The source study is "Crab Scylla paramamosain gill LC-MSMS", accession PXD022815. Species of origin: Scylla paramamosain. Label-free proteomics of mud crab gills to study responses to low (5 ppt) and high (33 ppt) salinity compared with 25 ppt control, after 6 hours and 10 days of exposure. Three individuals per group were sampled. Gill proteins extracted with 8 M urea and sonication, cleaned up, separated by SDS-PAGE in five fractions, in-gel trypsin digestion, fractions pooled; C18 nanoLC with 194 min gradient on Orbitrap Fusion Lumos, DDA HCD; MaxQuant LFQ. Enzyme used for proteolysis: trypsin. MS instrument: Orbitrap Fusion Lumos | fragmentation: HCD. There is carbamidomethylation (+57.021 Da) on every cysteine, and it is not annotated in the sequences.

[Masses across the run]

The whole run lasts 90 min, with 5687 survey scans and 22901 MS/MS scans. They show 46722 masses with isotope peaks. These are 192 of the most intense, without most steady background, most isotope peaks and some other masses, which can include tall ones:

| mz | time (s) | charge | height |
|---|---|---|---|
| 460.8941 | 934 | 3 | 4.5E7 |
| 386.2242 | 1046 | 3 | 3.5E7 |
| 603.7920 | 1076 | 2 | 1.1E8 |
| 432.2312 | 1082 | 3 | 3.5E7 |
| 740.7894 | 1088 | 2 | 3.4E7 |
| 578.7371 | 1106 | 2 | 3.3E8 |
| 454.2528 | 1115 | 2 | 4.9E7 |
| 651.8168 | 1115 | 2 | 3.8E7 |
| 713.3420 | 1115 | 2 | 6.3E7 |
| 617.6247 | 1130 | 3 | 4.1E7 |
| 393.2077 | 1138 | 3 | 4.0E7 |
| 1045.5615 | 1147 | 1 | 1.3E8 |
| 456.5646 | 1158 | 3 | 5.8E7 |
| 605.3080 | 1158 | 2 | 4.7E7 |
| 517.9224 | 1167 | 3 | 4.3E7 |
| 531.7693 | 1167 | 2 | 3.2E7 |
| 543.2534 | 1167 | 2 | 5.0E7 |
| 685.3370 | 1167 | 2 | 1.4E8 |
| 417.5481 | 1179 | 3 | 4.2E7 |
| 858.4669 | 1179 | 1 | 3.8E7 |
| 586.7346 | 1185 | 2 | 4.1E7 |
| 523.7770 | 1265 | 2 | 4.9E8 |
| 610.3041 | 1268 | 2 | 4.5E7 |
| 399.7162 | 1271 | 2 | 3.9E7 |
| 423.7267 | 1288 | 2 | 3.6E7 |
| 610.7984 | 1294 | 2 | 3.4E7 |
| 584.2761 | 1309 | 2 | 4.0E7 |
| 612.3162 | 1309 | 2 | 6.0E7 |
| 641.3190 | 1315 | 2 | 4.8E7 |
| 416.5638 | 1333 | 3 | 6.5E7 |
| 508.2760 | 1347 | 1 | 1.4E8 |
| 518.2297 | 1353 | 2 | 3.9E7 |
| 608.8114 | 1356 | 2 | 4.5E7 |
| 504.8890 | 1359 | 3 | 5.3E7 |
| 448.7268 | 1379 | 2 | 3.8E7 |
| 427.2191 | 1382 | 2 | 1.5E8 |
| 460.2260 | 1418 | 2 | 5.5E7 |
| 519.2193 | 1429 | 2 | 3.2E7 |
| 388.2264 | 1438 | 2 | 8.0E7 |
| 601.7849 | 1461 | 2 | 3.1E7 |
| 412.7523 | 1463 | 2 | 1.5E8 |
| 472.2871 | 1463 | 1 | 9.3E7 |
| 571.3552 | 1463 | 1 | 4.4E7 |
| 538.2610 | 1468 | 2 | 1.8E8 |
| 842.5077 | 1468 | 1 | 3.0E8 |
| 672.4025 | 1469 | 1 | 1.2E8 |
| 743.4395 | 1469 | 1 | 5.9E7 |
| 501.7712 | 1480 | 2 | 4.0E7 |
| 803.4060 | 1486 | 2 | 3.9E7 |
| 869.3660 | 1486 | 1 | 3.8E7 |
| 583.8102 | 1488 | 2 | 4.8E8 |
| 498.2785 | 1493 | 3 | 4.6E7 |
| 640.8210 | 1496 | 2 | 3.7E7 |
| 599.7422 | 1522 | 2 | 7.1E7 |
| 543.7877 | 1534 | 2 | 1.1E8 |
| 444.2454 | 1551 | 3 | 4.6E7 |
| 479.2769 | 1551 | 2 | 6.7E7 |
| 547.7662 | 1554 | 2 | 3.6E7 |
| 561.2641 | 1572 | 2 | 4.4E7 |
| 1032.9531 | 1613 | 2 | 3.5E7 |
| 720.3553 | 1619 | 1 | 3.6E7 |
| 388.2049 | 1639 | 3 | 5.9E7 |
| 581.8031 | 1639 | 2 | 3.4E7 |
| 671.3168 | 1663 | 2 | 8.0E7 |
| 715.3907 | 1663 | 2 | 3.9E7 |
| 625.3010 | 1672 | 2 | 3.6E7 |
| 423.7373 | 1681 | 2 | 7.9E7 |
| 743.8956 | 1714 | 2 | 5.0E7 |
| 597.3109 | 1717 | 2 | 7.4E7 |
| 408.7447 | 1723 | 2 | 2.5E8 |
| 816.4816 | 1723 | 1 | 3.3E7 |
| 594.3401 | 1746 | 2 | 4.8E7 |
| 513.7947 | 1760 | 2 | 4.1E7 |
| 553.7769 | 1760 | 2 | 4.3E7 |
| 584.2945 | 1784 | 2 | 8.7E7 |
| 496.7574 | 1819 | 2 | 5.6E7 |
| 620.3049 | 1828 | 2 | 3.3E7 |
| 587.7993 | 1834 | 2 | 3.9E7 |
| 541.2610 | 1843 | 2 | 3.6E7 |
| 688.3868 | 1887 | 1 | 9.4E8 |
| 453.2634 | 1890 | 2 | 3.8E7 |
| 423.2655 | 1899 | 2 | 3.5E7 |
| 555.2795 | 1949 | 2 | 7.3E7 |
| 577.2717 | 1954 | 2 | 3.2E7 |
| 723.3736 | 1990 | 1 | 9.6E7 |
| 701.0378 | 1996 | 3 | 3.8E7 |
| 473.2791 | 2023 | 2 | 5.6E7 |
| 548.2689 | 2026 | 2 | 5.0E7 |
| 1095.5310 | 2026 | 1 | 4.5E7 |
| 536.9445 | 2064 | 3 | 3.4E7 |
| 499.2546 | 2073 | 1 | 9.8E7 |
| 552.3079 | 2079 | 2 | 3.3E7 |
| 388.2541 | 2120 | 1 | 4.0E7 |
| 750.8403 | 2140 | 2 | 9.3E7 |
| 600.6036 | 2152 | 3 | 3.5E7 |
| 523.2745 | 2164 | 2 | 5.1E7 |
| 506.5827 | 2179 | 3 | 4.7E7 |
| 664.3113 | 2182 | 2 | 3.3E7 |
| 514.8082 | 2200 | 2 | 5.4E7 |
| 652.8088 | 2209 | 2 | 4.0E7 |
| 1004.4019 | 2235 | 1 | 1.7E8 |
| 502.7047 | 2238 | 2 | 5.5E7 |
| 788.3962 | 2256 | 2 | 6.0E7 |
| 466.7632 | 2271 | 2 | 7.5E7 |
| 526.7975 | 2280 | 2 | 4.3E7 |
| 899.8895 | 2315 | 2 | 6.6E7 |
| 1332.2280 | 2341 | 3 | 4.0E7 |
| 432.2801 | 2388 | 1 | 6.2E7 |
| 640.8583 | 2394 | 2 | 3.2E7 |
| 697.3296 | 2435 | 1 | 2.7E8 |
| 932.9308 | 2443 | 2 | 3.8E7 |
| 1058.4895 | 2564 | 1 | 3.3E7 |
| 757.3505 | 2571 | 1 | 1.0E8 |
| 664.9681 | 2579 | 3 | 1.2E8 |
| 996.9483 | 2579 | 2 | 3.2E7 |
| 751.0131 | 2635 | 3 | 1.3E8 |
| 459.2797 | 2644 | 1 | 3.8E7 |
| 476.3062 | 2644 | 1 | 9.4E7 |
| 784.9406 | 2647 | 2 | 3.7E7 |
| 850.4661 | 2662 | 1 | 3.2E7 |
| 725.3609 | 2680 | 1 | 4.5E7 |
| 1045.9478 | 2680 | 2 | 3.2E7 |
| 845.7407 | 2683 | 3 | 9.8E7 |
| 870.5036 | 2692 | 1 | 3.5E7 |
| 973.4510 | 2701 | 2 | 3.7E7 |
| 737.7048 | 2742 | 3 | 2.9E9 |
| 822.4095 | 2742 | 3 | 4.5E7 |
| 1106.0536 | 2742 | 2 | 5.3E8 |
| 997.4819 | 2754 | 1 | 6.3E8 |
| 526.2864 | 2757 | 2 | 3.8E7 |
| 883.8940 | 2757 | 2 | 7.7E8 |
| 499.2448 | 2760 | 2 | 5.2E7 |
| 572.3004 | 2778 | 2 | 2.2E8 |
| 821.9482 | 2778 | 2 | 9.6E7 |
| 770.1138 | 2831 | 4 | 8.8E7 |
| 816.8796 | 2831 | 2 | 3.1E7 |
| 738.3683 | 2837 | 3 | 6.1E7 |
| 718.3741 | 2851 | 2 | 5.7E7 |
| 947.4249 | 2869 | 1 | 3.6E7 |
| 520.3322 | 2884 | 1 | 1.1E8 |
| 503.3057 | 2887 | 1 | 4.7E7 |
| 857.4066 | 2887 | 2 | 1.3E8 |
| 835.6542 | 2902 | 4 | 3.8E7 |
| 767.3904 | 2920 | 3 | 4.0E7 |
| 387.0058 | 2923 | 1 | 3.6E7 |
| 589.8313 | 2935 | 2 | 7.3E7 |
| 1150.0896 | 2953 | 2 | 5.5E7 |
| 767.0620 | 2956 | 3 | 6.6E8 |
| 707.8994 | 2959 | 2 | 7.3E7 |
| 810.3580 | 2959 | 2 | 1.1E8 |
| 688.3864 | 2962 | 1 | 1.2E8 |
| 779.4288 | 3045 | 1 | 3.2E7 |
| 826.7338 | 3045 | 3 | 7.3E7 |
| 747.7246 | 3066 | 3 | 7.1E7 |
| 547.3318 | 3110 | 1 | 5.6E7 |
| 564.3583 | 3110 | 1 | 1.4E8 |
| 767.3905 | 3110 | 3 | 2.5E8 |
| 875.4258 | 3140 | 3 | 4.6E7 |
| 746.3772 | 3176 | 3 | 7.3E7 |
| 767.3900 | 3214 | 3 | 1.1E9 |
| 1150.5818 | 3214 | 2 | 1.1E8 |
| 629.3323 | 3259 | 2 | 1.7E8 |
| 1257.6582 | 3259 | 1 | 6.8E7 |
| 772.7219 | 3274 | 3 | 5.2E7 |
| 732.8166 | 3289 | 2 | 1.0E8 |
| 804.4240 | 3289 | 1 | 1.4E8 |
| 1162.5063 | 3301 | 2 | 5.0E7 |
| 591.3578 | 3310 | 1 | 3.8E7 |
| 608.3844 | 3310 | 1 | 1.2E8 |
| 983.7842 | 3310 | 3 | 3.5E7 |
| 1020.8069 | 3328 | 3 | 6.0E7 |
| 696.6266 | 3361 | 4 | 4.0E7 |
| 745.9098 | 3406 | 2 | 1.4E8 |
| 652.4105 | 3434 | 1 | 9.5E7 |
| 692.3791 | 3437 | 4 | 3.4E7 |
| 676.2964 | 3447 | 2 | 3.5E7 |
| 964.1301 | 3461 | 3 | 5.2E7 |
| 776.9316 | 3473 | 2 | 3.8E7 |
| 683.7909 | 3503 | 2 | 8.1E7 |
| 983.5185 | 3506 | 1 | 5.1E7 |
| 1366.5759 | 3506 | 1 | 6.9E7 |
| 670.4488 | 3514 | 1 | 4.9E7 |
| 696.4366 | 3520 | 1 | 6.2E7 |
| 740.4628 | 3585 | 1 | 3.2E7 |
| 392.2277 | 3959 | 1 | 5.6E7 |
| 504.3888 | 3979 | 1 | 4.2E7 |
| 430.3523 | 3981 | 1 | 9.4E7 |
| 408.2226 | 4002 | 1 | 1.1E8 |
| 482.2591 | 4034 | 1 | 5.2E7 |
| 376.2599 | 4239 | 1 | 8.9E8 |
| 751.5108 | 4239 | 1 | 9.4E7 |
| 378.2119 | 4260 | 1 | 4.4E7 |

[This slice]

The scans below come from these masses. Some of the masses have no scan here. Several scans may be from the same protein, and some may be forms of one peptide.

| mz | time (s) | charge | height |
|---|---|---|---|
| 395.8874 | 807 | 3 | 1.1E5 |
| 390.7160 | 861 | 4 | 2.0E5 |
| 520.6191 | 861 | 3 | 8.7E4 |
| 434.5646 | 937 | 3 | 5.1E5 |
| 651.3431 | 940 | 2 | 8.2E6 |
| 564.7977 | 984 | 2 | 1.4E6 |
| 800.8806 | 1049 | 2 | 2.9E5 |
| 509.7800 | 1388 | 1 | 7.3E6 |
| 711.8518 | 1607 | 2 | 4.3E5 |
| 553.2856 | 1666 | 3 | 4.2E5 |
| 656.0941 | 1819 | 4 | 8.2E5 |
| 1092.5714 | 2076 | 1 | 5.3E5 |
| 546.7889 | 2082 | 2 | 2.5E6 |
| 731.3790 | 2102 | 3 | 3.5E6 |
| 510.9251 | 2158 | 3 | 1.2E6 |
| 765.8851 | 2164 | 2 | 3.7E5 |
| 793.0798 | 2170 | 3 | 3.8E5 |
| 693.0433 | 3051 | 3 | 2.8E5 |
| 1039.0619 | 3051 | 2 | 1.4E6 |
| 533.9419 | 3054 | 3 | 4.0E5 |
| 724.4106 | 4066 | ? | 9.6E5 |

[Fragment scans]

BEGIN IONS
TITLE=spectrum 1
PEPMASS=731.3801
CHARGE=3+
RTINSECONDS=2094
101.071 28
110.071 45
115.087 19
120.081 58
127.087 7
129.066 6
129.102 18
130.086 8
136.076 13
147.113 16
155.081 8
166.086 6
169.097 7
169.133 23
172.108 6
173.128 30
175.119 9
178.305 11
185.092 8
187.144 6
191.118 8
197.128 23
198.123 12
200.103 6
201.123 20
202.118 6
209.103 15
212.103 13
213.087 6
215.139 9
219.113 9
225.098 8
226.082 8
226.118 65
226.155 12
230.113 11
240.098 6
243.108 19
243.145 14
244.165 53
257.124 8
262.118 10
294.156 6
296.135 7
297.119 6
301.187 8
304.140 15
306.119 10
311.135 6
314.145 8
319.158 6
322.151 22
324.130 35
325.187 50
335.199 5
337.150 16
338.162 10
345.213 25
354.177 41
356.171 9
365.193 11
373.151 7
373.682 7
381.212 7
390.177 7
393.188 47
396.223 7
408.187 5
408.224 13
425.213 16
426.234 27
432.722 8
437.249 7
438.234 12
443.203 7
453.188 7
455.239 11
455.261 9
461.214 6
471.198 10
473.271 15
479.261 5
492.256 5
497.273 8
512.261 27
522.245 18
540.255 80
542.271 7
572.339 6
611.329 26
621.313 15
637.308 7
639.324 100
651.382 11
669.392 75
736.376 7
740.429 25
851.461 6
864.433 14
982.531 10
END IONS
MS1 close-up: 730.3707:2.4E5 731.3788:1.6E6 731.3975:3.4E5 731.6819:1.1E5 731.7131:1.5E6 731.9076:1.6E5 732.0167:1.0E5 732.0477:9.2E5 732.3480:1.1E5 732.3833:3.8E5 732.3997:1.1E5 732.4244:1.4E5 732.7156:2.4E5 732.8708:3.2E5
Peaks accounted for: 147.113 y1 +K; 244.165 y2 +P; 345.213 y3 +T; 473.271 y4 +Q; 572.339 y5 +V; 669.392 y6 +P; 335.199 y6(2+); 740.429 y7 +A; 982.531 y9 +NQ; 185.092 b2 +PS; 322.151 b3 +H; 393.188 b4 +A; 540.255 b5 +F; 639.324 b6 +V; 736.376 b7 +P; 864.433 b8 +Q; 432.722 b8(2+); 129.102 y1-H2O; 130.086 y1-NH3; 226.155 y2-H2O; 455.261 y4-H2O; 651.382 y6-H2O; 851.461 y8-NH3; 426.234 y8-NH3(2+); 304.140 b3-H2O; 522.245 b5-H2O; 621.313 b6-H2O; 294.156 a3; 365.193 a4; 512.261 a5; 611.329 a6; 169.097 int(AP); 169.133 int(VP-CO); 172.108 int(QA-CO); 191.118 int(AF-CO); 197.128 int(VP); 198.123 int(PQ-CO); 200.103 int(QA); 202.118 int(QT-CO); 209.103 int(HA); 212.103 int(QT-H2O); 219.113 int(AF); 225.098 int(SH); 226.118 int(PQ); 230.113 int(QT); 243.108 int(NQ); 257.124 int(QQ); 262.118 int(FN); 296.135 int(SHA); 314.145 int(NQA); 325.187 int(VPQ); 354.177 int(PQQ); 356.171 int(HAF); 390.177 int(FNQ); 396.223 int(QAPV); 425.213 int(PQQA); 443.203 int(SHAF); 455.239 int(HAFV); 461.214 int(QAFN); 101.071 Imm-Q; 110.071 Imm-H; 120.081 Imm-F
Top hit: PSHAFVPQQAFNQAPVQTPK [very strong, 99%]
Source protein: Calcified cuticle protein CP19.0 (O3P69_013841, A0AAW0SQU2)

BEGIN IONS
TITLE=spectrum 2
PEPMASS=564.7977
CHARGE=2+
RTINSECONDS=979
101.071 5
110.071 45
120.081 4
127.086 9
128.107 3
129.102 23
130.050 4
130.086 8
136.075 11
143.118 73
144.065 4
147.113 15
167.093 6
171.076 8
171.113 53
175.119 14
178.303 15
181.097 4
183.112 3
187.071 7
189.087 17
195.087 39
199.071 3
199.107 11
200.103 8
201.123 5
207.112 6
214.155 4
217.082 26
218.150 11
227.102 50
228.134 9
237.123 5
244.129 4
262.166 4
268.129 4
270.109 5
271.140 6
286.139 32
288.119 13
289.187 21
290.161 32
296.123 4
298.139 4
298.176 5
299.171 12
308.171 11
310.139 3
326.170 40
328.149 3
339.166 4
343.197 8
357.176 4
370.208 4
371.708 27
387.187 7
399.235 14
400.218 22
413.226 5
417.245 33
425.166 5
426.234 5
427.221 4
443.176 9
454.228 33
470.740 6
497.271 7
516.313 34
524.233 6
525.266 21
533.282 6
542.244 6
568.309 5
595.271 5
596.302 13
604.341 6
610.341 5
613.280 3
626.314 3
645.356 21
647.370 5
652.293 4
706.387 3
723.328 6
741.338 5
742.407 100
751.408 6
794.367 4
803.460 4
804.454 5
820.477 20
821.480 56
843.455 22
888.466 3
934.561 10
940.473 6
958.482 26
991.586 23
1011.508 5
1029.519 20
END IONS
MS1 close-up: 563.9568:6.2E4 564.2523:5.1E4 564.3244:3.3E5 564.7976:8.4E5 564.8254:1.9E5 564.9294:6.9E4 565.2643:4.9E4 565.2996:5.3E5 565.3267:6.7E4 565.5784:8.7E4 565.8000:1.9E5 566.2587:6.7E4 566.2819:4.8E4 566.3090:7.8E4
Peaks accounted for: 147.113 y1 +K; 218.150 y2 +A; 289.187 y3 +A; 417.245 y4 +Q; 516.313 y5 +V; 645.356 y6 +E; 742.407 y7 +P; 371.708 y7(2+); 843.455 y8 +T; 958.482 y9 +D; 1029.519 y10 +A; 171.113 b2 +VA; 286.139 b3 +D; 387.187 b4 +T; 613.280 b6 +PE; 129.102 y1-H2O; 130.086 y1-NH3; 201.123 y2-NH3; 399.235 y4-H2O; 400.218 y4-NH3; 413.226 y8-H2O(2+); 940.473 y9-H2O; 470.740 y9-H2O(2+); 1011.508 y10-H2O; 268.129 b3-H2O; 595.271 b6-H2O; 143.118 a2; 181.097 int(TP-H2O); 187.071 int(AD); 189.087 int(DT-CO); 199.071 int(DT-H2O); 199.107 int(TP); 200.103 int(QA); 217.082 int(DT); 227.102 int(PE); 228.134 int(VQ); 270.109 int(ADT-H2O); 271.140 int(QAA); 288.119 int(ADT); 299.171 int(VQA); 310.139 int(TPE-H2O); 326.170 int(PEV); 328.149 int(TPE); 339.166 int(EVQ-H2O); 357.176 int(EVQ); 370.208 int(VQAA); 427.221 int(TPEV); 443.176 int(DTPE); 454.228 int(PEVQ); 525.266 int(PEVQA); 596.302 int(PEVQAA); 101.071 Imm-Q
Top hit: VADTPEVQAAK [very strong, 99%]
Source protein: Calcified cuticle protein CP19.0 (O3P69_013841, A0AAW0SQU2)

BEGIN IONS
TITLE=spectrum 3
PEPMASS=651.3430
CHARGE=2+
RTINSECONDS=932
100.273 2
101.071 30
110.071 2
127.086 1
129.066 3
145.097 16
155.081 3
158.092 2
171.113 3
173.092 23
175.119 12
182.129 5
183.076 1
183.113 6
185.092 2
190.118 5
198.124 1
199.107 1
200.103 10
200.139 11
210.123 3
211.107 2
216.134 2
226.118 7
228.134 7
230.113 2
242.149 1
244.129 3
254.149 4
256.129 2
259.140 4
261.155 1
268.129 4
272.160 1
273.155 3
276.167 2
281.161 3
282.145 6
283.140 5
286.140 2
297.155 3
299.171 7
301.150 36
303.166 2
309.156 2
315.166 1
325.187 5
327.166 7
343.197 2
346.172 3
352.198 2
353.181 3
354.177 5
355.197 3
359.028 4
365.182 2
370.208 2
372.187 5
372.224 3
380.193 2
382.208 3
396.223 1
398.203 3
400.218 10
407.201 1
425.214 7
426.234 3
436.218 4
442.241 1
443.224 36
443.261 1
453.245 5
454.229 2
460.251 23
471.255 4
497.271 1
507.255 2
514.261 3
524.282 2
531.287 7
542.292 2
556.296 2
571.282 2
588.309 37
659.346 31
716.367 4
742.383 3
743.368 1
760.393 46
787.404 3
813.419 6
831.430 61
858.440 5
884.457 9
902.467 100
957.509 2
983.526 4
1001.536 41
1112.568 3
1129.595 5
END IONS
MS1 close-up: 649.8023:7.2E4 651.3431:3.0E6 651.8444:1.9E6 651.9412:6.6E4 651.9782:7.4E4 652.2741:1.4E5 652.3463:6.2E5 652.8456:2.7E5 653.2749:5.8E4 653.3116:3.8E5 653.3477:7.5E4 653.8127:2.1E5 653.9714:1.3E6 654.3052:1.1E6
Peaks accounted for: 175.119 y1 +R; 276.167 y2 +T; 460.251 y4 +PS; 531.287 y5 +A; 588.309 y6 +G; 659.346 y7 +A; 760.393 y8 +T; 831.430 y9 +A; 902.467 y10 +A; 1001.536 y11 +V; 1129.595 y12 +Q; 173.092 b2 +TA; 301.150 b3 +Q; 400.218 b4 +V; 471.255 b5 +A; 542.292 b6 +A; 158.092 y1-NH3; 259.140 y2-NH3; 346.172 y3-NH3; 442.241 y4-H2O; 443.224 y4-NH3; 514.261 y5-NH3; 571.282 y6-NH3; 742.383 y8-H2O; 743.368 y8-NH3; 372.187 y8-NH3(2+); 813.419 y9-H2O; 884.457 y10-H2O; 983.526 y11-H2O; 1112.568 y12-NH3; 556.296 y12-H2O(2+); 155.081 b2-H2O; 283.140 b3-H2O; 382.208 b4-H2O; 453.245 b5-H2O; 454.229 b5-NH3; 524.282 b6-H2O; 145.097 a2; 273.155 a3; 372.224 a4; 443.261 a5; 129.066 int(AG); 171.113 int(VA); 185.092 int(PS); 200.103 int(AQ); 200.139 int(QV-CO); 226.118 int(GAP); 228.134 int(QV); 230.113 int(TAG); 242.149 int(VAA); 244.129 int(AAT); 256.129 int(APS); 268.129 int(PST-H2O); 286.140 int(PST); 297.155 int(AGAP); 299.171 int(AQV); 315.166 int(AATA); 343.197 int(VAAT); 370.208 int(AQVA); 101.071 Imm-Q
Top hit: TAQVAATAGAPSTR [very strong, 99%]
Source protein: Calcified cuticle protein CP19.0 (O3P69_013841, A0AAW0SQU2)

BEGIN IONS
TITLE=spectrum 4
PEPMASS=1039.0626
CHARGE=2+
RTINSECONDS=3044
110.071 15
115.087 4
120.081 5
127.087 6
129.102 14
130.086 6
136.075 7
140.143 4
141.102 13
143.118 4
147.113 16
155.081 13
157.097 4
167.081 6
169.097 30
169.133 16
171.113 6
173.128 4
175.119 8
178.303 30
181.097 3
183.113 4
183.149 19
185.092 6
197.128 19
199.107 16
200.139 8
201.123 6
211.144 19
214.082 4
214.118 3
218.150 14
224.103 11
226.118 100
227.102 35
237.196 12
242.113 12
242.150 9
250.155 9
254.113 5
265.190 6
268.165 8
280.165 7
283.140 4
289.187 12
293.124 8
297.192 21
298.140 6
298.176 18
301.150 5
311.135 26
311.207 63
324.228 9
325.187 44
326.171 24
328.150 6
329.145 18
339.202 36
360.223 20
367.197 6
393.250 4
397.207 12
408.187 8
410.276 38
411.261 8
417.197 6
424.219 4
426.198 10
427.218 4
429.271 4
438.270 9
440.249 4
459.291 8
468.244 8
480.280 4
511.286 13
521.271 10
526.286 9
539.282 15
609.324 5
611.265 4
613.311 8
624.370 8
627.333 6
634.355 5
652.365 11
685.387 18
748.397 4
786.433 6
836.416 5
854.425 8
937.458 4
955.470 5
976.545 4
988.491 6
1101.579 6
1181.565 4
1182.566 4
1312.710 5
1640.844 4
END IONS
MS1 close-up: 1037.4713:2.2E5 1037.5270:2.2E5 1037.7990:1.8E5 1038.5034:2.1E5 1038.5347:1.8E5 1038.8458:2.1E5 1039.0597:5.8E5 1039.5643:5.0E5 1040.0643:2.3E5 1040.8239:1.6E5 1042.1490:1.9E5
Peaks accounted for: 147.113 y1 +K; 218.150 y2 +A; 289.187 y3 +A; 360.223 y4 +A; 459.291 y5 +V; 685.387 y7 +PE; 786.433 y8 +T; 988.491 y10 +SD; 1101.579 y11 +L; 197.128 b2 +VP; 268.165 b3 +A; 325.187 b4 +G; 438.270 b5 +L; 976.545 b11; 129.102 y1-H2O; 130.086 y1-NH3; 200.139 y2-H2O; 201.123 y2-NH3; 250.155 b3-H2O; 748.397 b9-H2O; 169.133 a2; 297.192 a4; 410.276 a5
Top hit: VPAGLPGSSPILSDTPEVAAAK [very strong, 99%]
Source protein: Calcified cuticle protein CP19.0 (O3P69_013841, A0AAW0SQU2)

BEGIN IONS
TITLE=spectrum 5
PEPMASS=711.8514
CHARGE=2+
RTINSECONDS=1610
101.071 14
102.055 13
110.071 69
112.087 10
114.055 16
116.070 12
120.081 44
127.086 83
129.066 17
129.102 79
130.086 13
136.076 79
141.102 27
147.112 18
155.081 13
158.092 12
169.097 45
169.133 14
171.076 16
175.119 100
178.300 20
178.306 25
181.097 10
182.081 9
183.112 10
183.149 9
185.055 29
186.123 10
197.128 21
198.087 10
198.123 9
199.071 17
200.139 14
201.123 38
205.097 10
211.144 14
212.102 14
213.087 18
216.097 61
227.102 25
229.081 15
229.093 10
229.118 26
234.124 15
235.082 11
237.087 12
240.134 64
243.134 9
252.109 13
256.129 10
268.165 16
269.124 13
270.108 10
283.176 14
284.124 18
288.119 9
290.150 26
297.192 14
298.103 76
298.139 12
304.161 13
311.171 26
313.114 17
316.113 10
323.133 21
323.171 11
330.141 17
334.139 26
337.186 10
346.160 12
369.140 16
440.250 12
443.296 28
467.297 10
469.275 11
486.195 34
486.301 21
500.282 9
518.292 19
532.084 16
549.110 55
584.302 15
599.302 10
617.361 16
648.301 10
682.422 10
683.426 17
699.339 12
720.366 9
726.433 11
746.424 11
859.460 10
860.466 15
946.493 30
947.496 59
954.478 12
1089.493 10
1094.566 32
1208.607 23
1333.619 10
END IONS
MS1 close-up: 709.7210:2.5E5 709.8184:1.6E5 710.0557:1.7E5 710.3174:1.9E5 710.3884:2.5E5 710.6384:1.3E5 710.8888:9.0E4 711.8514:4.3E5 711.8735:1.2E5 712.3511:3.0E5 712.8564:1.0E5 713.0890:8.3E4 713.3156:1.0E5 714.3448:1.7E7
Peaks accounted for: 175.119 y1 +R; 304.161 y2 +E; 518.292 y4 +TL; 617.361 y5 +V; 859.460 y7 +NQ; 946.493 y8 +S; 216.097 b2 +TN; 330.141 b3 +N; 158.092 y1-NH3; 500.282 y4-H2O; 198.087 b2-H2O; 199.071 b2-NH3; 313.114 b3-NH3; 101.071 Imm-Q; 102.055 Imm-E; 112.087 Imm-R-NH3; 120.081 Imm-F
Top hit: TNNFSNQVTLER [very strong, 99%]
Source protein: Large ribosomal subunit protein eL22 (O3P69_015173, A0AAW0T3P3)

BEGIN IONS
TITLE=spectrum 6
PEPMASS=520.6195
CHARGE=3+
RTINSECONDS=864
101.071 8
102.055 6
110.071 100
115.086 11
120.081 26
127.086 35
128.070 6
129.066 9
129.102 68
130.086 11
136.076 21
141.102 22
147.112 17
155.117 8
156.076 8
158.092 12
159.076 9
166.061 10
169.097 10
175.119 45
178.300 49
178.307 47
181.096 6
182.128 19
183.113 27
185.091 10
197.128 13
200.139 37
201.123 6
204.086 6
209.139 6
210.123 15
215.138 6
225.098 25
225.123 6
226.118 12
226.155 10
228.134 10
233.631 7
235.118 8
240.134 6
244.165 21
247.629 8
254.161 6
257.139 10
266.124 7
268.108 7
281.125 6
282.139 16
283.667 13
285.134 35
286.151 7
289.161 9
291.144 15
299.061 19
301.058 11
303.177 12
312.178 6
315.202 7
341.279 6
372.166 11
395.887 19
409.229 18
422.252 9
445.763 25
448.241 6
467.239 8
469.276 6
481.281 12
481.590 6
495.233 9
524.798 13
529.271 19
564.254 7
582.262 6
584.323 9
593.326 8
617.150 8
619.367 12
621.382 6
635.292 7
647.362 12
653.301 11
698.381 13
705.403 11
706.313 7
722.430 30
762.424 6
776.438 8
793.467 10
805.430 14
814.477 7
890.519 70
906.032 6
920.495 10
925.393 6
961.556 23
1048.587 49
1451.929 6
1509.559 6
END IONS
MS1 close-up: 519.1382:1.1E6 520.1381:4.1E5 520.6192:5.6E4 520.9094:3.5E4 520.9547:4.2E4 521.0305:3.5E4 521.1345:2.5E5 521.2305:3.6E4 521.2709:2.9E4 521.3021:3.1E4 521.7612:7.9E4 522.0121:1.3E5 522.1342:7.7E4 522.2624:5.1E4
Peaks accounted for: 147.112 y1 +K; 244.165 y2 +P; 469.276 y4 +PQ; 722.430 y6 +PR; 793.467 y7 +A; 890.519 y8 +P; 445.763 y8(2+); 961.556 y9 +A; 481.281 y9(2+); 1048.587 y10 +S; 524.798 y10(2+); 593.326 y11(2+) +H; 395.887 y11(3+); 228.134 b2 +QV; 129.102 y1-H2O; 130.086 y1-NH3; 226.155 y2-H2O; 705.403 y6-NH3; 776.438 y7-NH3; 584.323 y11-H2O(2+); 210.123 b2-H2O; 495.233 b4-NH3; 247.629 b4-H2O(2+); 582.262 b5-NH3; 291.144 b5-H2O(2+); 653.301 b6-NH3; 101.071 a1; 200.139 a2; 240.134 int(APA); 372.166 int(FHS); 422.252 int(PAPR); 647.362 int(PAPRPQ); 110.071 Imm-H; 120.081 Imm-F
Top hit: QVFHSAPAPRPQPK [very strong, 99%]
Source protein: Calcified cuticle protein CP19.0 (O3P69_013841, A0AAW0SQU2)

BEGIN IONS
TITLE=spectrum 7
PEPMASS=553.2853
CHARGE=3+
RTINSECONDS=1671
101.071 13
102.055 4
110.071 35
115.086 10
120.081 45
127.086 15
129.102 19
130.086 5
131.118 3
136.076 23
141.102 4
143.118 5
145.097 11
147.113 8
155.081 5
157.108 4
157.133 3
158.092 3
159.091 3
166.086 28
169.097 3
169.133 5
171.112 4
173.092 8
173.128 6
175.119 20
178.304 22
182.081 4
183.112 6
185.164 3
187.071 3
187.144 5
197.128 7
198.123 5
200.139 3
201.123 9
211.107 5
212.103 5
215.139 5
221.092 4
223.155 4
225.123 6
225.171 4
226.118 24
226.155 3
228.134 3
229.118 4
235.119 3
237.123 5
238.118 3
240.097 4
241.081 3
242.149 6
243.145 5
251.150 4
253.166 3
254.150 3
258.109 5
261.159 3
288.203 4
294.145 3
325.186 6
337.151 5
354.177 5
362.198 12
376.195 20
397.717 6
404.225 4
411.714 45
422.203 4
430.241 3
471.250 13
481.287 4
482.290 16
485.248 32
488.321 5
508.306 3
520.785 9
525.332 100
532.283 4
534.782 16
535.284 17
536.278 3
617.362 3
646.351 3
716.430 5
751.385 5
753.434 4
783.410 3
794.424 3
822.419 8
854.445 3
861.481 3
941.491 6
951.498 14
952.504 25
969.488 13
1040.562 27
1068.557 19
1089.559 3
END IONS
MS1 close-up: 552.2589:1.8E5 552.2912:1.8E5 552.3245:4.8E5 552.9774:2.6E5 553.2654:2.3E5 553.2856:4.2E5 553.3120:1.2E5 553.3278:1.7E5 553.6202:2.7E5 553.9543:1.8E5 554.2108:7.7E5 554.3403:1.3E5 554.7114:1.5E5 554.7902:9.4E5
Peaks accounted for: 166.086 y1 +F; 237.123 y2 +A; 430.241 b4; 751.385 b7 +PSH; 376.195 b7(2+); 822.419 b8 +A; 411.714 b8(2+); 969.488 b9 +F; 485.248 b9(2+); 1068.557 b10 +V; 534.782 b10(2+); 169.097 b2-H2O; 794.424 a8; 941.491 a9; 1040.562 a10; 325.186 int(VPQ); 354.177 int(PQQ); 101.071 Imm-Q; 110.071 Imm-H; 120.081 Imm-F; 535.284 b10(2+) 13C
Top hit: VSSRPSHAFVPQQAF [very strong, 99%]
Source protein: Calcified cuticle protein CP19.0 (O3P69_013841, A0AAW0SQU2)

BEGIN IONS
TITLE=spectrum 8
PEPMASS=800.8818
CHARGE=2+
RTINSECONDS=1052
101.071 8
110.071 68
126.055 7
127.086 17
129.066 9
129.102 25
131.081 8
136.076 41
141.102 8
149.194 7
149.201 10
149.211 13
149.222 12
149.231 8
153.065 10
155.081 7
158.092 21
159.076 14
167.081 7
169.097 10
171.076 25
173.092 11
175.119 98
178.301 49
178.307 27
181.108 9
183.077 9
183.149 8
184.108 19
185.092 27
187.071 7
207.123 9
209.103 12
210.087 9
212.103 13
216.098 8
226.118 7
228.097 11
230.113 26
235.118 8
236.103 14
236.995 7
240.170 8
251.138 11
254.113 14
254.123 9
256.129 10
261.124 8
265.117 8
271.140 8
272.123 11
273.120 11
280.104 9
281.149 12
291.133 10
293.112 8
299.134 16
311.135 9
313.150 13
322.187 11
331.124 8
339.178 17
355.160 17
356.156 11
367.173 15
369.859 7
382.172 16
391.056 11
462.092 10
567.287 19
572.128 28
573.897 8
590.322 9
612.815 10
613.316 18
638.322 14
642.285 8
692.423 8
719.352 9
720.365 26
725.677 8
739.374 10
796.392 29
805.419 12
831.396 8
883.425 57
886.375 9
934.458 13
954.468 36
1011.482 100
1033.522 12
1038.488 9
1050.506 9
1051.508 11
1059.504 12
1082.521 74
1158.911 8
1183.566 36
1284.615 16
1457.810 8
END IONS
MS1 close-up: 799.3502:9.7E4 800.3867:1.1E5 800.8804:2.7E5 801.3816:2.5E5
Peaks accounted for: 175.119 y1 +R; 322.187 y2 +F; 567.287 y5 +GTS; 638.322 y6 +A; 739.374 y7 +T; 796.392 y8 +G; 883.425 y9 +S; 954.468 y10 +A; 1011.482 y11 +G; 1082.521 y12 +A; 1183.566 y13 +T; 1284.615 y14 +T; 129.066 b2 +AG; 230.113 b3 +T; 158.092 y1-NH3; 212.103 b3-H2O; 299.134 b4-H2O; 101.071 a2; 216.098 int(GAS); 273.120 int(GASG)
Top hit: AGTSTTAGASGTAGTSFR [very strong, 99%]
Source protein: Cuticle protein (O3P69_008591, A0AAW0SM22)

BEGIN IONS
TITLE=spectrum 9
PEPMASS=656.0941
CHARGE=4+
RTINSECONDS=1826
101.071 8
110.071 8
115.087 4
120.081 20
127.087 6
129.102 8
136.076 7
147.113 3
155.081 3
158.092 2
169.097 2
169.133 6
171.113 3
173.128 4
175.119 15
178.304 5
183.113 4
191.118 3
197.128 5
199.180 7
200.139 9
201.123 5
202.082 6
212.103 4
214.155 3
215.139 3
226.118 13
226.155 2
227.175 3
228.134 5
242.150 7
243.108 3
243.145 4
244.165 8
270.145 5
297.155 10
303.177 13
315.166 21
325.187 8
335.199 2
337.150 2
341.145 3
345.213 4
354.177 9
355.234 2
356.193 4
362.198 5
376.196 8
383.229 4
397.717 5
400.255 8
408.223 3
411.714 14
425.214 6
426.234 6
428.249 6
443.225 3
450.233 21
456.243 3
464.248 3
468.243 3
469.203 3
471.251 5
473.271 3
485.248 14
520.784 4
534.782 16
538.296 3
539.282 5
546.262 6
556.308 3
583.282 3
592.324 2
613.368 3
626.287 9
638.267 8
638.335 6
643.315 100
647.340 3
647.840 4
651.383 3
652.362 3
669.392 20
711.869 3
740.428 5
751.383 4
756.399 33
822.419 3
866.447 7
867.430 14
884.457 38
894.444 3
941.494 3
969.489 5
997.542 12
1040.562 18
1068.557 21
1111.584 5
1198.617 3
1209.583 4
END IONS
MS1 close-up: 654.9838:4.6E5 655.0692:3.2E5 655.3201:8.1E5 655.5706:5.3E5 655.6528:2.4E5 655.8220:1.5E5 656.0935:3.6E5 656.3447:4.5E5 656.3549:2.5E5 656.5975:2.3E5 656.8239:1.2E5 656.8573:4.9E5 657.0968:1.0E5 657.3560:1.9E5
Compared with scan 1, the neutral mass is about 429.23 Da heavier. Recurring here: that scan's y1, y2, y3, y4, y6, y6(2+) and y7. Moved by the same mass, divided by the ion's charge: that scan's b3 to 751.383 (b7 here), b4 to 822.419 (b8 here), b5 to 969.489 (b9 here), b6 to 1068.557 (b10 here), b8(2+) to 647.340 (b12(2+) here).
Peaks accounted for: 147.113 y1 +K; 244.165 y2 +P; 345.213 y3 +T; 473.271 y4 +Q; 669.392 y6 +PV; 335.199 y6(2+); 740.428 y7 +A; 751.383 b7; 376.196 b7(2+); 822.419 b8 +A; 411.714 b8(2+); 969.489 b9 +F; 485.248 b9(2+); 1068.557 b10 +V; 534.782 b10(2+); 647.340 b12(2+) +PQ; 129.102 y1-H2O; 226.155 y2-H2O; 456.243 y4-NH3; 228.134 y4-H2O(2+); 651.383 y6-H2O; 652.362 y6-NH3; 426.234 y8-NH3(2+); 1111.584 y10-H2O; 169.097 b2-H2O; 638.335 b12-H2O(2+); 941.494 a9; 1040.562 a10; 297.155 int(QAP); 325.187 int(VPQ); 354.177 int(PQQ); 425.214 int(PQQA); 101.071 Imm-Q; 110.071 Imm-H; 120.081 Imm-F; 647.840 b12(2+) 13C
Top hit: VSSRPSHAFVPQQAFNQAPVQTPK [strong, 90%]
Source protein: Calcified cuticle protein CP19.0 (O3P69_013841, A0AAW0SQU2)
Apparently also in the isolation window: LSNIQLPGGEQR [z=2] - 175.119 y1; 201.123 b2; 303.177 y2; 315.166 b3; 428.249 b4; 546.262 y5; 556.308 b5; 643.315 y6; 756.399 y7; 884.457 y8; 997.542 y9; 1198.617 y11

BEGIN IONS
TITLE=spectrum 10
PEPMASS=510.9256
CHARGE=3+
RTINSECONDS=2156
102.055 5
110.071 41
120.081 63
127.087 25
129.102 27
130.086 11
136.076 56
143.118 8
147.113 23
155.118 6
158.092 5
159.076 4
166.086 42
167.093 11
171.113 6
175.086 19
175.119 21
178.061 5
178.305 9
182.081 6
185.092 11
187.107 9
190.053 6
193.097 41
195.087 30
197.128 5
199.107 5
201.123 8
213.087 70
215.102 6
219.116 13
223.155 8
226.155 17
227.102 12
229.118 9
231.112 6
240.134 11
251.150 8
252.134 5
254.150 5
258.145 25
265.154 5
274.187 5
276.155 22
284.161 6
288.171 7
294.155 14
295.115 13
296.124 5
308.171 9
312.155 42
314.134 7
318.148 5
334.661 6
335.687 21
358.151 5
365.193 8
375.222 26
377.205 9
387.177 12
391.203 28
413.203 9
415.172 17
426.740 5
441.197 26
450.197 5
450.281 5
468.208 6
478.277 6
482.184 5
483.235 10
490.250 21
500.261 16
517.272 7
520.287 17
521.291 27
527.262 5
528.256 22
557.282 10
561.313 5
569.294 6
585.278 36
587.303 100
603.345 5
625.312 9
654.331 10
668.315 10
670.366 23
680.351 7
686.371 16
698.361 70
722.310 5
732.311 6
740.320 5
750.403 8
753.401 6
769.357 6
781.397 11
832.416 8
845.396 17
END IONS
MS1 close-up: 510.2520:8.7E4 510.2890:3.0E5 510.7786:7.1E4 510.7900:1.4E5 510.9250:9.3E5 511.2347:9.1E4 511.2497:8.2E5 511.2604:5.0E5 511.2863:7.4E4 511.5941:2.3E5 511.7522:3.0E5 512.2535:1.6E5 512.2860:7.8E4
Peaks accounted for: 147.113 y1 +K; 276.155 y2 +E; 375.222 y3 +V; 490.250 y4 +D; 587.303 y5 +P; 294.155 y5(2+); 686.371 y6 +V; 415.172 b4; 528.256 b5 +I; 585.278 b6 +G; 698.361 b7 +I; 845.396 b8 +M(ox); 129.102 y1-H2O; 130.086 y1-NH3; 258.145 y2-H2O; 569.294 y5-H2O; 680.351 b7-H2O; 781.397 b8-CH4SO; 193.097 a2; 387.177 a4; 500.261 a5; 557.282 a6; 670.366 a7; 308.171 int(GHI); 312.155 int(VPD); 318.148 int(GIM(ox)); 358.151 int(YGH); 365.193 int(GHIG); 441.197 int(PDVE); 102.055 Imm-E; 110.071 Imm-H; 136.076 Imm-Y
Top hit: GYGHIGIM(ox)VPDVEK [very strong, 99%]
Source protein: Lactoylglutathione lyase (O3P69_017550, A0AAW0TXH7)

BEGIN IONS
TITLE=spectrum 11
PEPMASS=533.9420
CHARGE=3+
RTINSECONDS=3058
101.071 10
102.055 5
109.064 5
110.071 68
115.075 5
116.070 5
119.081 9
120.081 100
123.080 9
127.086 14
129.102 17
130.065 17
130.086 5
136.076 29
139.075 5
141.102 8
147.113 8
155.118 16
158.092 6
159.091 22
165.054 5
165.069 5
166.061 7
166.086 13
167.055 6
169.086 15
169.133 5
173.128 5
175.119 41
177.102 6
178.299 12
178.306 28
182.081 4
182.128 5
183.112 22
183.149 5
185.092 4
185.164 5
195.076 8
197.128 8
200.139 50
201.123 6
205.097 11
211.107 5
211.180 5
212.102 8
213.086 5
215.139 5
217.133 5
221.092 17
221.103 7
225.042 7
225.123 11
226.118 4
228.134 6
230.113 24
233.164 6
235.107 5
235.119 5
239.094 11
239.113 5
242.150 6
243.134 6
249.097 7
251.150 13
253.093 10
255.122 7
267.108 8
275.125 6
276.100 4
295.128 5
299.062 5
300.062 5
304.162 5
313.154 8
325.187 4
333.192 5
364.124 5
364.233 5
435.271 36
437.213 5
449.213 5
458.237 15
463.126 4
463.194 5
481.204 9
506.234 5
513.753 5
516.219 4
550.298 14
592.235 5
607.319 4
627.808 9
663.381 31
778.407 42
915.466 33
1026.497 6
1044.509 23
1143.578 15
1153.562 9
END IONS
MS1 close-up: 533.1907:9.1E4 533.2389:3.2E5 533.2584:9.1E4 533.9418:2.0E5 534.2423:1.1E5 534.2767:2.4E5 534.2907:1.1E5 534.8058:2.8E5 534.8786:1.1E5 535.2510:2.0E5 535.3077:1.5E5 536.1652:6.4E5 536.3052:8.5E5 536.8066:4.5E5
Peaks accounted for: 175.119 y1 +R; 435.271 y3 +FL; 550.298 y4 +D; 663.381 y5 +L; 778.407 y6 +D; 915.466 y7 +H; 458.237 y7(2+); 1044.509 y8 +E; 1143.578 y9 +V; 228.134 b2 +NL; 158.092 y1-NH3; 1026.497 y8-H2O; 513.753 y8-H2O(2+); 627.808 y10-NH3(2+); 211.107 b2-NH3; 200.139 a2; 197.128 int(LT-H2O); 212.102 int(TQ-H2O); 215.139 int(LT); 230.113 int(TQ); 239.113 int(EH-CO); 249.097 int(EH-H2O); 253.093 int(HD); 267.108 int(EH); 481.204 int(VEHD); 101.071 Imm-Q; 102.055 Imm-E; 110.071 Imm-H; 120.081 Imm-F
Top hit: NLTQVEHDLDFLR [very strong, 99%]
Source protein: Prefoldin subunit 3 (O3P69_010598, A0AAW0TET3)

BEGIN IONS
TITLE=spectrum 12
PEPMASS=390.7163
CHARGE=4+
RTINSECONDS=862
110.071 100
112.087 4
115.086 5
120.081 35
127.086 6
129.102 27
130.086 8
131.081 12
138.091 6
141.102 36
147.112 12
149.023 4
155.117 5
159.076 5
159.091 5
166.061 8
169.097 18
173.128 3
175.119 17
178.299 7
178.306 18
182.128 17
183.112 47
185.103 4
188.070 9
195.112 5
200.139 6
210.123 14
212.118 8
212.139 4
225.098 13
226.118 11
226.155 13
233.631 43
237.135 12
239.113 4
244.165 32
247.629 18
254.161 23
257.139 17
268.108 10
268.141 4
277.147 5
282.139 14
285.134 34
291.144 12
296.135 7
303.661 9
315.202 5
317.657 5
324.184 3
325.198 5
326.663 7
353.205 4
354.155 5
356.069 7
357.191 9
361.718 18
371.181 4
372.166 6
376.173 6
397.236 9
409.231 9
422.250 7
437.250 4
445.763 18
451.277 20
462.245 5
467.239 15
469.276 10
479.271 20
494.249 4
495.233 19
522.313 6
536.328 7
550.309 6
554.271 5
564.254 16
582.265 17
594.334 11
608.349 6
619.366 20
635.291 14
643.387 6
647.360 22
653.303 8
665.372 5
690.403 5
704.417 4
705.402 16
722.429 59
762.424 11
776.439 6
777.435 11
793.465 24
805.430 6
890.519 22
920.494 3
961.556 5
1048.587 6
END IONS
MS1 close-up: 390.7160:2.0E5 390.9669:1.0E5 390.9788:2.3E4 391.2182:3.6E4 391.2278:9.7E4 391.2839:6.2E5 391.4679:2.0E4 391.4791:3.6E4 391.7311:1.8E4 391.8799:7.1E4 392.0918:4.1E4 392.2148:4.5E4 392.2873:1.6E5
The same neutral mass as scan 6, in a different charge state and at about the same time. Recurring here: that scan's y2, y4, y6, y7, y8, y8(2+), y9 and y10.
Peaks accounted for: 147.112 y1 +K; 244.165 y2 +P; 469.276 y4 +PQ; 722.429 y6 +PR; 361.718 y6(2+); 793.465 y7 +A; 397.236 y7(2+); 890.519 y8 +P; 445.763 y8(2+); 961.556 y9 +A; 1048.587 y10 +S; 129.102 y1-H2O; 130.086 y1-NH3; 226.155 y2-H2O; 608.349 y5-NH3; 705.402 y6-NH3; 353.205 y6-NH3(2+); 776.439 y7-NH3; 437.250 y8-NH3(2+); 210.123 b2-H2O; 357.191 b3-H2O; 494.249 b4-H2O; 495.233 b4-NH3; 247.629 b4-H2O(2+); 582.265 b5-NH3; 291.144 b5-H2O(2+); 653.303 b6-NH3; 326.663 b6-H2O(2+); 200.139 a2; 296.135 int(HSA); 325.198 int(APR); 354.155 int(FHS-H2O); 372.166 int(FHS); 422.250 int(PAPR); 479.271 int(PRPQ); 647.360 int(PAPRPQ); 110.071 Imm-H; 112.087 Imm-R-NH3; 120.081 Imm-F
Top hit: QVFHSAPAPRPQPK [very strong, 99%]
Source protein: Calcified cuticle protein CP19.0 (O3P69_013841, A0AAW0SQU2)

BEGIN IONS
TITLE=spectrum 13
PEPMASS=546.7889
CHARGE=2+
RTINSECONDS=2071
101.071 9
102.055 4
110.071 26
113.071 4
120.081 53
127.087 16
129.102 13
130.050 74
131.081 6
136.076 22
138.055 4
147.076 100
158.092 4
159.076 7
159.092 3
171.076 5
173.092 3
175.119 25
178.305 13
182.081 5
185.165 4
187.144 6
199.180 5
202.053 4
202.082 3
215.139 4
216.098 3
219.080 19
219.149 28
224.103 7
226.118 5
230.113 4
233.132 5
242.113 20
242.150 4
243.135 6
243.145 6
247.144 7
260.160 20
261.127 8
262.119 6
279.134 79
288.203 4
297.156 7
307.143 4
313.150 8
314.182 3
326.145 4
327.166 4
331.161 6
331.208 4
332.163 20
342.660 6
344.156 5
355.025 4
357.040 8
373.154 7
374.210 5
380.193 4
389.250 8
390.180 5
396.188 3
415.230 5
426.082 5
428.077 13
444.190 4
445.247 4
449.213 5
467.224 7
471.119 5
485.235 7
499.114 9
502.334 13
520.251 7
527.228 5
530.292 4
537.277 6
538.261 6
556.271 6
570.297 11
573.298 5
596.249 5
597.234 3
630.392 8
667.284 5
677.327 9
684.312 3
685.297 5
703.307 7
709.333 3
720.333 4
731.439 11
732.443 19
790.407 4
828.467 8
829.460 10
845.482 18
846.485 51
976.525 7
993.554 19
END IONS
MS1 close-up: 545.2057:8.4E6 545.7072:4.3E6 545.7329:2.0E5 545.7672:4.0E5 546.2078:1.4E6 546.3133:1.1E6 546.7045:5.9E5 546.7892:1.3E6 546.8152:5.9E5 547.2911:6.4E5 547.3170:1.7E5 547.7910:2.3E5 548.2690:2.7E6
Peaks accounted for: 147.076 y1 +Q; 260.160 y2 +L; 159.076 b2 +AS; 331.161 b4 +TA; 573.298 b6 +K(carb)A; 720.333 b7 +M(ox); 130.050 y1-NH3; 242.150 y2-H2O; 243.135 y2-NH3; 242.113 b3-H2O; 313.150 b4-H2O; 485.235 b5-NH3; 556.271 b6-NH3; 703.307 b7-NH3; 131.081 a2; 314.182 int(AK(carb)A); 332.163 int(AM(ox)L); 374.210 int(M(ox)LL); 390.180 int(K(carb)AM(ox)); 415.230 int(TAK(carb)A); 445.247 int(AM(ox)LL); 101.071 Imm-Q
Top hit: ASTAK(carb)AM(ox)LLQ [strong, 90%]
Source protein: DJ-1/PfpI domain-containing protein (O3P69_004579, A0AAW0UG84)

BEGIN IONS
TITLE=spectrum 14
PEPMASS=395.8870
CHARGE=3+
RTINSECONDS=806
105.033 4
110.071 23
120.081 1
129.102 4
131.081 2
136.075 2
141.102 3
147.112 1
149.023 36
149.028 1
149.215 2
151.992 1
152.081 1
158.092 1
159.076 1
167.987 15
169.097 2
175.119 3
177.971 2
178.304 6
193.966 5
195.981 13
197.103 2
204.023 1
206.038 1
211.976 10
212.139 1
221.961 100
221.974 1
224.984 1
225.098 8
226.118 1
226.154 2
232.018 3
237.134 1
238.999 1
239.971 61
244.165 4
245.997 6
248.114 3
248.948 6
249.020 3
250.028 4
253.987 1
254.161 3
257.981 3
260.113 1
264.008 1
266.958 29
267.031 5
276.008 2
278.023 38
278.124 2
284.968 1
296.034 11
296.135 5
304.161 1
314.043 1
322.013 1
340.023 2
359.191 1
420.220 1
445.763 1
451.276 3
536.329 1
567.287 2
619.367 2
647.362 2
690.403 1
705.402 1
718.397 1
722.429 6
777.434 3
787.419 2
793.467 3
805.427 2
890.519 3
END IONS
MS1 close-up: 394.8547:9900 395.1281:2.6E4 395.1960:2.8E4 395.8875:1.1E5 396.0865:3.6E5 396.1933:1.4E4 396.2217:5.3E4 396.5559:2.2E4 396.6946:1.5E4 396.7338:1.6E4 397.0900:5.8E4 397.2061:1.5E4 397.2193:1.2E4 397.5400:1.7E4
Compared with scan 12, this peptide measures about 374.20 Da lighter. Recurring here: that scan's y1, y2, y6, y7, y8 and y8(2+).
Peaks accounted for: 147.112 y1 +K; 244.165 y2 +P; 722.429 y6; 793.467 y7 +A; 890.519 y8 +P; 445.763 y8(2+); 225.098 b2 +HS; 296.135 b3 +A; 359.191 b7(2+); 129.102 y1-H2O; 226.154 y2-H2O; 705.402 y6-NH3; 278.124 b3-H2O; 197.103 a2; 110.071 Imm-H
Top hit: HSAPAPRPQPK [strong, 90%]
Source protein: Calcified cuticle protein CP19.0 (O3P69_013841, A0AAW0SQU2)

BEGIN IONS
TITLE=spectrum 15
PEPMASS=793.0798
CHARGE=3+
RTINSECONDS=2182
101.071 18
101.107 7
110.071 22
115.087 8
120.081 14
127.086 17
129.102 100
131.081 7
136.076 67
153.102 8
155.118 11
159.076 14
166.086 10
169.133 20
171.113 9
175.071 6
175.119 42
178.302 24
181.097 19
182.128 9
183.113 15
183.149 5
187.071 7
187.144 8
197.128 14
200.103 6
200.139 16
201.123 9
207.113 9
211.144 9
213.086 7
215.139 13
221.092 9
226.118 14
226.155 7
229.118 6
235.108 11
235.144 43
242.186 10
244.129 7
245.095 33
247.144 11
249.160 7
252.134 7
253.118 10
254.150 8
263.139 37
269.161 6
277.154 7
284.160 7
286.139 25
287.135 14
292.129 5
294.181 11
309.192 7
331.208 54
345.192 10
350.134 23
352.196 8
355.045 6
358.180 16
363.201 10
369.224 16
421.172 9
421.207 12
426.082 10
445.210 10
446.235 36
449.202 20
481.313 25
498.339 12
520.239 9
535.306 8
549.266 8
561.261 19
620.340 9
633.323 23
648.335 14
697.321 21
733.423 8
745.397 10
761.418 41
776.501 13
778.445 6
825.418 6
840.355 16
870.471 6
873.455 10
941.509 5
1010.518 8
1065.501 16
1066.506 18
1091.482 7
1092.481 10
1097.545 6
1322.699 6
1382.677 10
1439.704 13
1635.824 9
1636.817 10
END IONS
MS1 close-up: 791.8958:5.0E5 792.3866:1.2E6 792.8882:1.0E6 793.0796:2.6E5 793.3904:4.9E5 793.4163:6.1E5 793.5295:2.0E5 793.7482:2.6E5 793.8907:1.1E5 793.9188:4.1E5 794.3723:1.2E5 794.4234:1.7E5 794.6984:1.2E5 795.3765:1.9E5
Peaks accounted for: 175.119 y1 +R; 369.224 y3 +PP; 745.397 y7; 873.455 y8 +Q; 1010.518 y9 +H; 1097.545 y10 +S; 1382.677 y13 +PST; 1439.704 y14 +G; 1635.824 y16 +PV; 159.076 b2 +SA; 287.135 b3 +Q; 352.196 y3-NH3; 131.081 a2; 101.071 Imm-Q; 110.071 Imm-H; 120.081 Imm-F; 1636.817 y16 13C
Top hit: SAQVAATIPVGPSTSHQSFAAPPR [strong, 90%]
Source protein: Calcified cuticle protein CP19.0 (O3P69_013841, A0AAW0SQU2)

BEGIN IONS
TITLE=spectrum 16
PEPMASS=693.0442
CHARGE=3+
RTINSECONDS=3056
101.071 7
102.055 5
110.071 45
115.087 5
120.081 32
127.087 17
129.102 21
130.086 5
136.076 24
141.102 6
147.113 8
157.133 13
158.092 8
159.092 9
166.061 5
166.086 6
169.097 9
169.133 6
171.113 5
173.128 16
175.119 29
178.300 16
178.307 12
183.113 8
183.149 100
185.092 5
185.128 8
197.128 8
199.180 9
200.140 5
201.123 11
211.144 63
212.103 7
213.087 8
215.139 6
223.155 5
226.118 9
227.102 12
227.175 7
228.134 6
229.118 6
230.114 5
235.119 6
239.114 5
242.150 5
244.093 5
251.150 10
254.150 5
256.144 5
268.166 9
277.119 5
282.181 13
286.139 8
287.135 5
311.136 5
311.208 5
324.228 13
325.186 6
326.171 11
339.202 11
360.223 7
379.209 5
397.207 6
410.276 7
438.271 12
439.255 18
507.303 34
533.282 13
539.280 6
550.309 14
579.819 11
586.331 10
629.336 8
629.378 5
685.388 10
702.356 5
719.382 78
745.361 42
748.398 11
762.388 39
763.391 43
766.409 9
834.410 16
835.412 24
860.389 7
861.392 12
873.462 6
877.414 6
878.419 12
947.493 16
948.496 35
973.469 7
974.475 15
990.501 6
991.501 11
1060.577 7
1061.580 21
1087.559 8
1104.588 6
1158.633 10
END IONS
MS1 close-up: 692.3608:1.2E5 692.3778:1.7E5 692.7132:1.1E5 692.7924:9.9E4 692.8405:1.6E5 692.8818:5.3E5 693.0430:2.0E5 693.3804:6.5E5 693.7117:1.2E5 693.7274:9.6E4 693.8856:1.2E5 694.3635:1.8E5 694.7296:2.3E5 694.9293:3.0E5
The same neutral mass as scan 4, in a different charge state and at about the same time. Recurring here: that scan's b2, b3, b4, b5, y1, y4 and y7.
Peaks accounted for: 147.113 y1 +K; 360.223 y4 +AAA; 685.388 y7 +PEV; 197.128 b2 +VP; 268.166 b3 +A; 325.186 b4 +G; 438.271 b5 +L; 766.409 b9; 129.102 y1-H2O; 130.086 y1-NH3; 200.140 y2-H2O; 201.123 y2-NH3; 763.391 y16-NH3(2+); 748.398 b9-H2O; 169.133 a2; 410.276 a5; 102.055 Imm-E
Top hit: VPAGLPGSSPILSDTPEVAAAK [strong, 90%]
Source protein: Calcified cuticle protein CP19.0 (O3P69_013841, A0AAW0SQU2)

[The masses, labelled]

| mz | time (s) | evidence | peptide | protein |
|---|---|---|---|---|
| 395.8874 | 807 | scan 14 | HSAPAPRPQPK | Calcified cuticle protein CP19.0 (A0AAW0SQU2) |
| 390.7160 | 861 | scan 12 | QVFHSAPAPRPQPK | Calcified cuticle protein CP19.0 (A0AAW0SQU2) |
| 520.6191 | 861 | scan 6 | QVFHSAPAPRPQPK | Calcified cuticle protein CP19.0 (A0AAW0SQU2) |
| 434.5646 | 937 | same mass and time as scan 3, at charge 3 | TAQVAATAGAPSTR | Calcified cuticle protein CP19.0 (A0AAW0SQU2) |
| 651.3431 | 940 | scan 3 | TAQVAATAGAPSTR | Calcified cuticle protein CP19.0 (A0AAW0SQU2) |
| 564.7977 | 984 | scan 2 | VADTPEVQAAK | Calcified cuticle protein CP19.0 (A0AAW0SQU2) |
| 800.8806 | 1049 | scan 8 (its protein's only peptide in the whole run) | AGTSTTAGASGTAGTSFR | Cuticle protein (A0AAW0SM22) (rests on one peptide) |
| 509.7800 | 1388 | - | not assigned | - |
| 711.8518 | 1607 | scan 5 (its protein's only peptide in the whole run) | TNNFSNQVTLER | Large ribosomal subunit protein eL22 (A0AAW0T3P3) (rests on one peptide) |
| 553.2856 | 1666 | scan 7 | VSSRPSHAFVPQQAF | Calcified cuticle protein CP19.0 (A0AAW0SQU2) |
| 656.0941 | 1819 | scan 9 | VSSRPSHAFVPQQAFNQAPVQTPK | Calcified cuticle protein CP19.0 (A0AAW0SQU2) |
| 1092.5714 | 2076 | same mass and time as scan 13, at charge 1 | ASTAK(carb)AM(ox)LLQ | DJ-1/PfpI domain-containing protein (A0AAW0UG84) |
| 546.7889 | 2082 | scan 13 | ASTAK(carb)AM(ox)LLQ | DJ-1/PfpI domain-containing protein (A0AAW0UG84) |
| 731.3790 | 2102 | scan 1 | PSHAFVPQQAFNQAPVQTPK | Calcified cuticle protein CP19.0 (A0AAW0SQU2) |
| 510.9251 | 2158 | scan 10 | GYGHIGIM(ox)VPDVEK | Lactoylglutathione lyase (A0AAW0TXH7) |
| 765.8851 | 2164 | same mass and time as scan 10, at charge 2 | GYGHIGIM(ox)VPDVEK | Lactoylglutathione lyase (A0AAW0TXH7) |
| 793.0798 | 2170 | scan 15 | SAQVAATIPVGPSTSHQSFAAPPR | Calcified cuticle protein CP19.0 (A0AAW0SQU2) |
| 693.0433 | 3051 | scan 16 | VPAGLPGSSPILSDTPEVAAAK | Calcified cuticle protein CP19.0 (A0AAW0SQU2) |
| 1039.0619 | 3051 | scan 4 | VPAGLPGSSPILSDTPEVAAAK | Calcified cuticle protein CP19.0 (A0AAW0SQU2) |
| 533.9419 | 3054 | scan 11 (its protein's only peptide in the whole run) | NLTQVEHDLDFLR | Prefoldin subunit 3 (A0AAW0TET3) (rests on one peptide) |
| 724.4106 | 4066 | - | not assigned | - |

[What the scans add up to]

- Scans 1, 2, 3, 4, 6, 7, 9, 12, 14, 15 and 16: 9 peptides of Calcified cuticle protein CP19.0 (O3P69_013841, A0AAW0SQU2). These scans cover residues 131-154, 174-184, 192-229, 238-259 and 267-280 of its 282 residues.